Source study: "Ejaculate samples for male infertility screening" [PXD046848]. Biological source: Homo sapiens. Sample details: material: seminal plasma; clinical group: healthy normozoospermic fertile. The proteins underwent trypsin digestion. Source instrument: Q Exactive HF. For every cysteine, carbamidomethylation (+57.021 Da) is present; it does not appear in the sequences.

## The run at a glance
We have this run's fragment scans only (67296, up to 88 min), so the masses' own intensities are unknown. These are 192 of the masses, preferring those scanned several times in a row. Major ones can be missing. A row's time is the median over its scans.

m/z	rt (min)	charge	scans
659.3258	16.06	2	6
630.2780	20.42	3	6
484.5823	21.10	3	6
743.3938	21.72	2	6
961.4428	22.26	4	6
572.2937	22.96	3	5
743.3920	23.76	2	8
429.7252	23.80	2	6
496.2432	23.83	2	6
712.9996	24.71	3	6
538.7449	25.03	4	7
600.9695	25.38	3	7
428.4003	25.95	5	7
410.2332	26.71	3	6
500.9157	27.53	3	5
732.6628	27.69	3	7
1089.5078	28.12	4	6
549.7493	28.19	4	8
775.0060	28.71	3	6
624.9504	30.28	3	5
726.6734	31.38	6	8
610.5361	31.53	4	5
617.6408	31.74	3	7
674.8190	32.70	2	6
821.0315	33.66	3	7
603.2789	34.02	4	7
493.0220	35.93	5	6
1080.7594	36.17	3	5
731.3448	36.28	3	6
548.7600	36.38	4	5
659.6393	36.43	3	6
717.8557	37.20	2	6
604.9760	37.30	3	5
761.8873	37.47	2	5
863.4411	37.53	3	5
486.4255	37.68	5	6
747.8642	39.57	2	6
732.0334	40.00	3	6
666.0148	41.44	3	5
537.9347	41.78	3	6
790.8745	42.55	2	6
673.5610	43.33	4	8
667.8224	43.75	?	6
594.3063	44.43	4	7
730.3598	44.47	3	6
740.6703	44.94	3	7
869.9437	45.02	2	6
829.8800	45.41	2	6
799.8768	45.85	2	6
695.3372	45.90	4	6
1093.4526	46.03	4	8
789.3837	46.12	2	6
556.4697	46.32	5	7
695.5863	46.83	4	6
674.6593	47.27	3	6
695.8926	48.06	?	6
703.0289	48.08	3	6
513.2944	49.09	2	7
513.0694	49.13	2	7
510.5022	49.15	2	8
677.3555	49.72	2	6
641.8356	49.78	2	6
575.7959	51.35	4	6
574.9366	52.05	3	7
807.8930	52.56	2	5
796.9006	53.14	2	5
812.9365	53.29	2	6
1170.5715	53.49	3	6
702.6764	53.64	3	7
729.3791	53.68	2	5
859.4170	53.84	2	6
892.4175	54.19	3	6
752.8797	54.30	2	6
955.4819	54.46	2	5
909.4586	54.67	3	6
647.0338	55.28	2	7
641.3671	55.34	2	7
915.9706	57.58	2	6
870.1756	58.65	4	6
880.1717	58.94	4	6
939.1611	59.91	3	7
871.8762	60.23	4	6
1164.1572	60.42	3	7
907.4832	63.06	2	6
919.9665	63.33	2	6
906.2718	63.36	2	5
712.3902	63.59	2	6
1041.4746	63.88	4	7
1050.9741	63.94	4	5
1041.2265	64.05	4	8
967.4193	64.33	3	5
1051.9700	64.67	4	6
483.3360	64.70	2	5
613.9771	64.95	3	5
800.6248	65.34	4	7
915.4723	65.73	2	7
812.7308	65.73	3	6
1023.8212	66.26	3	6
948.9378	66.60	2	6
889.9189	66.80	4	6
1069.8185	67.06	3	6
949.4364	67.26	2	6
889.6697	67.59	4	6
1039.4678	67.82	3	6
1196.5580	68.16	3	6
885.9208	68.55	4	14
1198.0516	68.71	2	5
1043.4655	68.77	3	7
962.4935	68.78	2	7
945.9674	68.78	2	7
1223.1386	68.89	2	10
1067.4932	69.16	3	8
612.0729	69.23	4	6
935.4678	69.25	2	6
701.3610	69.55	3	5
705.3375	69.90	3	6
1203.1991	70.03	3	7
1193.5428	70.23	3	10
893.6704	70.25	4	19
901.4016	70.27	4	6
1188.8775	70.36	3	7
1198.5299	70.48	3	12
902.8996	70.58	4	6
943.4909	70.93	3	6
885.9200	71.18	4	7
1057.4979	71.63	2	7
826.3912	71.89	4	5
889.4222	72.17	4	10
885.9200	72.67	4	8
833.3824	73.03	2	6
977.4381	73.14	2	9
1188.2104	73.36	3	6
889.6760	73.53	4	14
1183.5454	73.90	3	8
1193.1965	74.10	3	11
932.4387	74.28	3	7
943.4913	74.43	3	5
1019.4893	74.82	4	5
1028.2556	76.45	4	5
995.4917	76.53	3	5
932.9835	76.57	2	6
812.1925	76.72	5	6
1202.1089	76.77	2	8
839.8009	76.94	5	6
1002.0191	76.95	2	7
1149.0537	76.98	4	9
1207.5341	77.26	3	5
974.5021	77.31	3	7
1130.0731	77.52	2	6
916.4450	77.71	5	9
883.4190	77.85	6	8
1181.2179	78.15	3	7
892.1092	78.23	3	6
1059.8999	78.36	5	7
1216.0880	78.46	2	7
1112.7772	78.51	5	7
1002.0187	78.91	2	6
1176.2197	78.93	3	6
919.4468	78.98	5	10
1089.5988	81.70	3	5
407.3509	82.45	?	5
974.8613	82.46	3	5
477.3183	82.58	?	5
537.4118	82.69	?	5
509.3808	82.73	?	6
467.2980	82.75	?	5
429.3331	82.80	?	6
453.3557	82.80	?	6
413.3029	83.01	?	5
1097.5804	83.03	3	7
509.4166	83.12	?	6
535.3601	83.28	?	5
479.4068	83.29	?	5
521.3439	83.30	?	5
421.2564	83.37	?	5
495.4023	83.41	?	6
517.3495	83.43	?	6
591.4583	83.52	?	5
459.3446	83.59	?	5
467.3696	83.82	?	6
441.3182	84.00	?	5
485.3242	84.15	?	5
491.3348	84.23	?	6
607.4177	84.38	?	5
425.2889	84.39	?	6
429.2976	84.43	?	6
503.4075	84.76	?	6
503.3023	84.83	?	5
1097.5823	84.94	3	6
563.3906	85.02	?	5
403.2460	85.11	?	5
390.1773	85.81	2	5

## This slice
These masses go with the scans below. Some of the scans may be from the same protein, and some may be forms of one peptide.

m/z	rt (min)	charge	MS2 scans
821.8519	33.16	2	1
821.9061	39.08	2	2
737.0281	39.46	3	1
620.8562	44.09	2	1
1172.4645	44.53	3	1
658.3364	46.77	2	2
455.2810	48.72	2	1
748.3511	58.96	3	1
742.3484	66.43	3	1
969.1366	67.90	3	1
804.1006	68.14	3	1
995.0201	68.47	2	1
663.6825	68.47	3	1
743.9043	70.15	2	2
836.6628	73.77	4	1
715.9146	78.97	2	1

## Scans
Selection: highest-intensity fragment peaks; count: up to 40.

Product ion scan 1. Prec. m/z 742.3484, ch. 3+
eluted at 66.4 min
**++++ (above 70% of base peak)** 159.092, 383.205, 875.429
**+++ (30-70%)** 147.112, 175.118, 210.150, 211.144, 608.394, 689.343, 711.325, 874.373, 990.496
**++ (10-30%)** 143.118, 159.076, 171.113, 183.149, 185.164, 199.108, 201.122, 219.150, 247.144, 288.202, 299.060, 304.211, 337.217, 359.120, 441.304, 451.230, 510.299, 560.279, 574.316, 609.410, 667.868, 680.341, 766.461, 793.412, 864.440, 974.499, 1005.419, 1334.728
Interpreted peaks: y1 (147.112), immonium W (159.092), y2-17 (201.122), a2 (219.150), b2 (247.144), internal DEN (359.120), internal PPAAN (451.230), y5 (574.316), b7-17 (680.341), y6 (689.343), y7 (875.429), y8 (974.499)
Candidate: VFPPAANMEYMVWDENLAK (0.90)
Source protein: Peptidase inhibitor 15 (PI15, O43692)

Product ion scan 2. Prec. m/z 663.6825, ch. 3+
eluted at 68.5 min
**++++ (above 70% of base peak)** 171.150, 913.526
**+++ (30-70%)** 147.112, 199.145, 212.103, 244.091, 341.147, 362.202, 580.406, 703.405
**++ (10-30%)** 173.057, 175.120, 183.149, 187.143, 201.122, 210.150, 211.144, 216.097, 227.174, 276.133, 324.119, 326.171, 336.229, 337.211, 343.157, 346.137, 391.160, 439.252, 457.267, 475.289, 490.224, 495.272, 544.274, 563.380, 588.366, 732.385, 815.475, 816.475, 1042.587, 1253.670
Interpreted peaks: y1 (147.112), a2 (171.150), internal DG (173.057), internal PL-28 (183.149), b2 (199.145), internal LS (201.122), internal PL (211.144), internal PN (212.103), internal SQ (216.097), internal LL (227.174), internal NE (244.091), internal GAF (276.133), internal PLD (326.171), internal PNE (341.147), y3 (362.202), internal DGAF (391.160), internal PLDL (439.252), y8^2+ (457.267), y4 (475.289), y5 (588.366), y6 (703.405), y7 (816.475), y8 (913.526), y9 (1042.587), y11 (1253.670)
Candidate: VVDGAFFPNEPLDLLSQK (0.99)
Source protein: Carboxylesterase 5A (CES5A, Q6NT32)

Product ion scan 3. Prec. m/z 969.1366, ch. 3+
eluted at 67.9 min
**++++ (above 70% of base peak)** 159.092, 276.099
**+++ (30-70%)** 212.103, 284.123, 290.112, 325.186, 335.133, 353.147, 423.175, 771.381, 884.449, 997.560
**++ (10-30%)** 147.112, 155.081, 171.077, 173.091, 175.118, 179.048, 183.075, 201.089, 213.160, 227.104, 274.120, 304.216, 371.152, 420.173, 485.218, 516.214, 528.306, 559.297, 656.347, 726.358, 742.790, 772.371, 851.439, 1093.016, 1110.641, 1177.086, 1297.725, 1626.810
Interpreted peaks: y1 (147.112), immonium W (159.092), a2 (173.091), b2-18 (183.075), b2 (201.089), internal LC (274.120), b3-18 (284.123), b4-18 (371.152), y4 (528.306), y5 (656.347), y6 (771.381), y7 (884.449), y8 (997.560), y9 (1110.641), y19^2+ (1177.086), y13 (1626.810)
Candidate: EATSYPN(+0.98)LCLQNSEWLLLDQHMLK selected as M+1 (0.60); alternatively EATSYPNLCLQN(+0.98)SEWLLLDQHMLK selected as M+1 (0.15); alternatively EATSYPNLCLQ(+0.98)NSEWLLLDQHMLK selected as M+1 (0.15)
Source protein: Carboxylesterase 5A (CES5A, Q6NT32)

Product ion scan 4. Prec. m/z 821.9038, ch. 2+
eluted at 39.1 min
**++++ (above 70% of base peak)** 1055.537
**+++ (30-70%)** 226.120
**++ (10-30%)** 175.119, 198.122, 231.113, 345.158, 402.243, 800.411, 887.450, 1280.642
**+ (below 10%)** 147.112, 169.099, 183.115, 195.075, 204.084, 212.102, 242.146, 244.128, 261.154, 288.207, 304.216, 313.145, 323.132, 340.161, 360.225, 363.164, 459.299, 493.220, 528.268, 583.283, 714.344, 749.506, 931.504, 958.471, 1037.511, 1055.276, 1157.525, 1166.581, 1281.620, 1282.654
Interpreted peaks: internal PA (169.099), y1 (175.119), internal PQ-28 (198.122), internal NP (212.102), internal PQ (226.120), b2-18 (231.113), y2 (288.207), internal NPQ (340.161), b3-18 (345.158), b3 (363.164), y3 (402.243), y9^2+ (528.268), y10-18^2+ (583.283), y6 (800.411), y7 (887.450), y8 (958.471), y9-18 (1037.511), y9 (1055.537), y10-17 (1166.581), y11 (1280.642)
Candidate: FTNPQPASPWDNLR (0.99)
Source protein: Carboxylesterase 5A (CES5A, Q6NT32)

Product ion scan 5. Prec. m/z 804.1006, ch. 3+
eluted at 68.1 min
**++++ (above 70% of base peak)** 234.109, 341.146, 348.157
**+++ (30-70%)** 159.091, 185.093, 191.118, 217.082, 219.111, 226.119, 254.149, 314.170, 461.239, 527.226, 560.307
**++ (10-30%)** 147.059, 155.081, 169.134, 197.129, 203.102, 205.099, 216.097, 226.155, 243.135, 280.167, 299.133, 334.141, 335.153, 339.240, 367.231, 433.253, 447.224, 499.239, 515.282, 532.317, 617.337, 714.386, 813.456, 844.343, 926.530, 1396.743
Interpreted peaks: immonium W (159.091), b8 (813.456), y12 (1396.743)
Candidate: GLVGFEIPSIPTSAQHVWLETK selected as M+1 (0.35); alternatively something else (0.65)
Source protein: C3 and PZP-like alpha-2-macroglobulin domain-containing protein 8 (CPAMD8, Q8IZJ3), if the peptide is right

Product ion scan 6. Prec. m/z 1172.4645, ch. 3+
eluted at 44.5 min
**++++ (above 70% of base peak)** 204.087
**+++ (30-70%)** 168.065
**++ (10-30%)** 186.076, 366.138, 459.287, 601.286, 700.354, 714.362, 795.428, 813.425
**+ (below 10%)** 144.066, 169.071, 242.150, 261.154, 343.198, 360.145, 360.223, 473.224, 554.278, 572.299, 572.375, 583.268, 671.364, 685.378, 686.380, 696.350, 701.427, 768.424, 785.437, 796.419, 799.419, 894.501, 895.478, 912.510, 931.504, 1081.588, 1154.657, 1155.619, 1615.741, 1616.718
Interpreted peaks: nothing assigned
Candidate: no confident match

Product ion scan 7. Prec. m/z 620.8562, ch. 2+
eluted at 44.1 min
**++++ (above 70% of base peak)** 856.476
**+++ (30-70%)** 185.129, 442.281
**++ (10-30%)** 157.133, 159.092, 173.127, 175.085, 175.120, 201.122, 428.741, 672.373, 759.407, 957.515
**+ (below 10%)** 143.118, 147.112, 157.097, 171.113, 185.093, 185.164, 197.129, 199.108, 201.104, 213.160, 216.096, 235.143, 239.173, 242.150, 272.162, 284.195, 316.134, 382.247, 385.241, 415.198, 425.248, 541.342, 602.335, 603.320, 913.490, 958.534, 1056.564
Interpreted peaks: internal AV-28 (143.118), internal PS-28 (157.097), a2 (157.133), internal AV (171.113), internal VT-28 (173.127), y1 (175.120), internal PS (185.093), b2 (185.129), internal VP (197.129), internal TP (199.108), internal VT (201.122), b3 (284.195), internal PSM (316.134), b4 (385.241), internal PSMV (415.198), y4-17 (425.248), y8^2+ (428.741), y4 (442.281), y5 (541.342), y6 (672.373), y7 (759.407), y8 (856.476), y9 (957.515)
Candidate: LAVTPSMVPLGR (0.99)
Source protein: C3 and PZP-like alpha-2-macroglobulin domain-containing protein 8 (CPAMD8, Q8IZJ3)

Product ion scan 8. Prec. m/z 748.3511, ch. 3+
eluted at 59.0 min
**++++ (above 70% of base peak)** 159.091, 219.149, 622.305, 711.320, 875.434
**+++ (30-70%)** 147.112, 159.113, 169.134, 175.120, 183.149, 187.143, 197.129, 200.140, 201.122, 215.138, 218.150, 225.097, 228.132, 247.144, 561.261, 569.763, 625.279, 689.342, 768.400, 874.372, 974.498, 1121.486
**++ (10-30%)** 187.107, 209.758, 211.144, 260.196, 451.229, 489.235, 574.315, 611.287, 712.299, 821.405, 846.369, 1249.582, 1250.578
Interpreted peaks: y1 (147.112), immonium W (159.091), y2-18 (200.140), y2-17 (201.122), y2 (218.150), a2 (219.149), b2 (247.144), internal PPAAN (451.229), y9^2+ (561.261), y5 (574.315), y6 (689.342), y7 (875.434), y8 (974.498)
Candidate: VFPPAANMEYM(+15.99)VWDENLAK selected as M+2 (0.55); alternatively VFPPAANM(+15.99)EYMVWDENLAK selected as M+2 (0.30); alternatively something else (0.15)
Source protein: Peptidase inhibitor 15 (PI15, O43692)

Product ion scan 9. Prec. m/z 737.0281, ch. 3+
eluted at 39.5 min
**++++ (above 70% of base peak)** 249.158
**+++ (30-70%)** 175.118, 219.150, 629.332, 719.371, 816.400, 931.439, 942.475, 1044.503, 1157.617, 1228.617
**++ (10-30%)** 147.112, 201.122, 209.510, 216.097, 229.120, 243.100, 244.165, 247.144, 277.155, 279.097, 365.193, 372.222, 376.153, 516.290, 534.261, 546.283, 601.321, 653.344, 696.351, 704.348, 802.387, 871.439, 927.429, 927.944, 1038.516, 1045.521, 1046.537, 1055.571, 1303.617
Interpreted peaks: y1 (175.118), a2 (249.158), b2 (277.155), internal DM(+15.99)I (376.153), y4 (516.290), y5 (653.344), y13^2+ (802.387), y6 (816.400), y7 (931.439), y8 (1044.503), y9 (1157.617)
Candidate: YISQNDM(+15.99)IAILDYHNQVR (0.99)
Source protein: Peptidase inhibitor 15 (PI15, O43692)

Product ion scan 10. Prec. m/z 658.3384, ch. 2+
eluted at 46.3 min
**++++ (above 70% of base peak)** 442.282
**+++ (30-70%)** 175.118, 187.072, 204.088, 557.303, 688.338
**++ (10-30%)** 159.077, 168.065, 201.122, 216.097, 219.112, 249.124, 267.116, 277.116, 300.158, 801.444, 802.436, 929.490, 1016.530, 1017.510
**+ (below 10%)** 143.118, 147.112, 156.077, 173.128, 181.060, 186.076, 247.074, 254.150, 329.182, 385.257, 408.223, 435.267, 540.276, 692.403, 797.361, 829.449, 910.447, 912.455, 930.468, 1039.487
Interpreted peaks: a2 (159.077), internal LS-28 (173.128), y1 (175.118), b2 (187.072), internal LS (201.122), internal SQ (216.097), internal MN(+0.98) (247.074), b3 (300.158), internal LSQ (329.182), y3 (385.257), y4 (442.282), y5-17 (540.276), y5 (557.303), y6 (688.338), y7 (801.444), y8-17 (912.455), y8 (929.490), y9 (1016.530)
Candidate: DALSQLMN(+0.98)GPIR (0.98)
Source protein: Retinoid-inducible serine carboxypeptidase (SCPEP1, Q9HB40)

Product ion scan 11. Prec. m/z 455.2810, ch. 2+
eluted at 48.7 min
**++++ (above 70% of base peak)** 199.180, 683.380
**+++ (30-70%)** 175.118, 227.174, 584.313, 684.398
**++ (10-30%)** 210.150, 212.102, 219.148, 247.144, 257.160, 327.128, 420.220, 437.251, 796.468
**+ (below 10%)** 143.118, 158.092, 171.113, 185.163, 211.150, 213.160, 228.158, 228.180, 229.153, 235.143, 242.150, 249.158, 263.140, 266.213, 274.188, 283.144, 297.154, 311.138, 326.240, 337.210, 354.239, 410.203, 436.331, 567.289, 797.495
Interpreted peaks: y1-17 (158.092), y1 (175.118), internal LV-28 (185.163), a2 (199.180), internal LV (213.160), internal VF-28 (219.148), b2 (227.174), internal YV-28 (235.143), internal VF (247.144), y2-17 (257.160), internal YV (263.140), y2 (274.188), internal FY-28 (283.144), internal FY (311.138), b3 (326.240), internal VFY (410.203), y3-17 (420.220), y3 (437.251), y4-17 (567.289), y4 (584.313), y5 (683.380), y6 (796.468)
Candidate: LLVFYVR (0.99)
Source protein: C3 and PZP-like alpha-2-macroglobulin domain-containing protein 8 (CPAMD8, Q8IZJ3)

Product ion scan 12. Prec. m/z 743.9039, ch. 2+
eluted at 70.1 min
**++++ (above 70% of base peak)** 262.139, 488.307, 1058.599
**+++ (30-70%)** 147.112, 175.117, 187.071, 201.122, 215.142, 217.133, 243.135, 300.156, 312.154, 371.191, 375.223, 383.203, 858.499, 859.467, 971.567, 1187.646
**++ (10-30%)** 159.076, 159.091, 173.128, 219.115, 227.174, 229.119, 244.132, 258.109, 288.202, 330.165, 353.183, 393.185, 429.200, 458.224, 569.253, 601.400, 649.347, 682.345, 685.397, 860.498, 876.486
Interpreted peaks: y1 (147.112), a2 (159.076), internal SL-28 (173.128), b2 (187.071), internal SL (201.122), internal LL (227.174), internal DI (229.119), internal IE (243.135), y2-18 (244.132), internal EQ (258.109), y2 (262.139), b3 (300.156), internal IES-18 (312.154), internal IES (330.165), internal LEQ-18 (353.183), internal LEQ (371.191), y3 (375.223), b4 (429.200), internal SLEQ (458.224), y4 (488.307), y5 (601.400), y7 (858.499), y8 (971.567), y9 (1058.599), y10 (1187.646)
Candidate: ADIESLEQLLLDK (0.99)
Source protein: C3 and PZP-like alpha-2-macroglobulin domain-containing protein 8 (CPAMD8, Q8IZJ3)

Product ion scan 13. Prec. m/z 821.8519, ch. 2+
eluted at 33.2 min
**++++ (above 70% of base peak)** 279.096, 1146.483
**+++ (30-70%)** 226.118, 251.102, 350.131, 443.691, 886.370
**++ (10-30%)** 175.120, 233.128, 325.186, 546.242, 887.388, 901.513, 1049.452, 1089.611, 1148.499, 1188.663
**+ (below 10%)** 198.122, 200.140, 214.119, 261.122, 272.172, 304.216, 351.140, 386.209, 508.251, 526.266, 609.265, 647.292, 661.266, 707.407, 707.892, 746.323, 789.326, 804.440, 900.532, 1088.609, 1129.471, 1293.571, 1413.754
Interpreted peaks: y1 (175.120), internal PQ-28 (198.122), internal PQ (226.118), internal PY-28 (233.128), a2 (251.102), internal PY (261.122), y2 (272.172), b2 (279.096), b3 (350.131), y3 (386.209), y7^2+ (443.691), y4 (546.242), y10^2+ (647.292), y5 (661.266), y6 (789.326), y7 (886.370), y8 (1049.452), y9-17 (1129.471), y9 (1146.483), y10 (1293.571)
Candidate: DYAFPYPQDCNPR (0.99)
Source protein: Peptidase inhibitor 15 (PI15, O43692)

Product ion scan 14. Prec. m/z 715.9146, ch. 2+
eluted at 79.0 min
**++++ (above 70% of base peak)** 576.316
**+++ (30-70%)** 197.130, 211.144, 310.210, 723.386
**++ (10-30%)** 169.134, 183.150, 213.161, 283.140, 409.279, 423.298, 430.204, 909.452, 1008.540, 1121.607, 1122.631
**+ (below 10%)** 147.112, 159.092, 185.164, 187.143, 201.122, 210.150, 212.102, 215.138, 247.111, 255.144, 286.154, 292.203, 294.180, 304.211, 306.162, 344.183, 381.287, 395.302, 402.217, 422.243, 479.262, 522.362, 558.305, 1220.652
Interpreted peaks: y1 (147.112), immonium W (159.092), internal PV-28 (169.134), a2 (183.150), internal VL-28 (185.164), internal PV (197.130), b2 (211.144), internal PGG (212.102), internal VL (213.161), internal PGGA (283.140), internal VW (286.154), b3-18 (292.203), y2 (294.180), b3 (310.210), a4 (395.302), internal PVLV (409.279), y4 (422.243), b4 (423.298), y5 (479.262), b5 (522.362), y6 (576.316), y7 (723.386), y8 (909.452), y9 (1008.540), y10 (1121.607)
Candidate: LPVLVWFPGGAFK (0.99)
Source protein: Carboxylesterase 5A (CES5A, Q6NT32)

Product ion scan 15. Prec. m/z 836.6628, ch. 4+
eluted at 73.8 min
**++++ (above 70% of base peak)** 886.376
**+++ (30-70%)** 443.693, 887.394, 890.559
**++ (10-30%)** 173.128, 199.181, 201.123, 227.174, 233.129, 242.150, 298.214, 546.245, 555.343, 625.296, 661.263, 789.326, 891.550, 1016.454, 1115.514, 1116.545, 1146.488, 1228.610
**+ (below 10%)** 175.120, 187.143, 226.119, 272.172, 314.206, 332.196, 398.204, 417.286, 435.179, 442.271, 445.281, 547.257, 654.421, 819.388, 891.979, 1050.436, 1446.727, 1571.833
Interpreted peaks: a2 (173.128), y1 (175.120), internal IL-28 (199.181), b2 (201.123), internal PQ (226.119), internal IL (227.174), internal LQ (242.150), y2 (272.172), b3 (314.206), y7-17^2+ (435.179), b4 (442.271), y7^2+ (443.693), y4 (546.245), b5 (555.343), b6 (654.421), y5 (661.263), y6 (789.326), y7 (886.376), y9 (1146.488), b20^2+ (1228.610), b13 (1571.833)
Candidate: SILQLVKPWYDEVKDYAFPYPQDCNPR selected as M+2 (0.99)
Source protein: Peptidase inhibitor 15 (PI15, O43692)

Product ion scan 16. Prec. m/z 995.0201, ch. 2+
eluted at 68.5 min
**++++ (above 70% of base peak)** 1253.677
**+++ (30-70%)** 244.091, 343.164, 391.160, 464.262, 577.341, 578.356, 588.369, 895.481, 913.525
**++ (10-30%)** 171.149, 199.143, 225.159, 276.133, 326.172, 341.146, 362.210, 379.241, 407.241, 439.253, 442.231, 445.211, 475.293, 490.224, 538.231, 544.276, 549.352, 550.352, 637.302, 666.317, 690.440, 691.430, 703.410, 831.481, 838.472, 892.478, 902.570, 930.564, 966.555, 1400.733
The same neutral mass as scan 2, in a different charge state and at about the same time. Recurring here: that scan's b2, y3, y4, y5, y6, y8 and y11.
Interpreted peaks: a2 (171.149), b2 (199.143), internal DGA (244.091), internal GAF (276.133), internal PLD (326.172), internal PNE (341.146), internal VDGA (343.164), y3 (362.210), internal DGAF (391.160), internal PLDL (439.253), b5 (442.231), y4 (475.293), y5 (588.369), y6 (703.410), y8 (913.525), y11 (1253.677), y12 (1400.733)
Candidate: VVDGAFFPNEPLDLLSQK (0.99)
Source protein: Carboxylesterase 5A (CES5A, Q6NT32)

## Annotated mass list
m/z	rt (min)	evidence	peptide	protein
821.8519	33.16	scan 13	DYAFPYPQDCNPR	PI15
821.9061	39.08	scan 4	FTNPQPASPWDNLR	CES5A
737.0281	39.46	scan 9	YISQNDM(+15.99)IAILDYHNQVR	PI15
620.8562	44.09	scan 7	LAVTPSMVPLGR	CPAMD8
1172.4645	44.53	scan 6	unknown	-
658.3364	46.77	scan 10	DALSQLMN(+0.98)GPIR	SCPEP1
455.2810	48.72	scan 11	LLVFYVR	CPAMD8
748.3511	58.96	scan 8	VFPPAANMEYM(+15.99)VWDENLAK selected as M+2 (site uncertain)	PI15
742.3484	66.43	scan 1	VFPPAANMEYMVWDENLAK	PI15
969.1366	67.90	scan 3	EATSYPN(+0.98)LCLQNSEWLLLDQHMLK selected as M+1 (uncertain)	CES5A
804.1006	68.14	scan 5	GLVGFEIPSIPTSAQHVWLETK selected as M+1 (only a guess)	CPAMD8, if the peptide is right
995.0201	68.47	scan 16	VVDGAFFPNEPLDLLSQK	CES5A
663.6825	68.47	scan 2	VVDGAFFPNEPLDLLSQK	CES5A
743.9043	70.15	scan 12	ADIESLEQLLLDK	CPAMD8
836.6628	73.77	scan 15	SILQLVKPWYDEVKDYAFPYPQDCNPR selected as M+2	PI15
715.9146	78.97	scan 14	LPVLVWFPGGAFK	CES5A

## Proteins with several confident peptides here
- Scans 1, 8, 9, 13 and 15: 4 peptides of Peptidase inhibitor 15 (PI15, O43692). These scans cover residues 61-78, 81-99 and 134-160 of its 258 residues.
- Scans 2, 3, 4, 14 and 16: 4 peptides of Carboxylesterase 5A (CES5A, Q6NT32). These scans cover residues 72-109, 138-150 and 313-330 of its 575 residues.
- Scans 7, 11 and 12: 3 peptides of C3 and PZP-like alpha-2-macroglobulin domain-containing protein 8 (CPAMD8, Q8IZJ3). These scans cover residues 547-565 and 1584-1596 of its 1885 residues. Scan 5 may belong here too.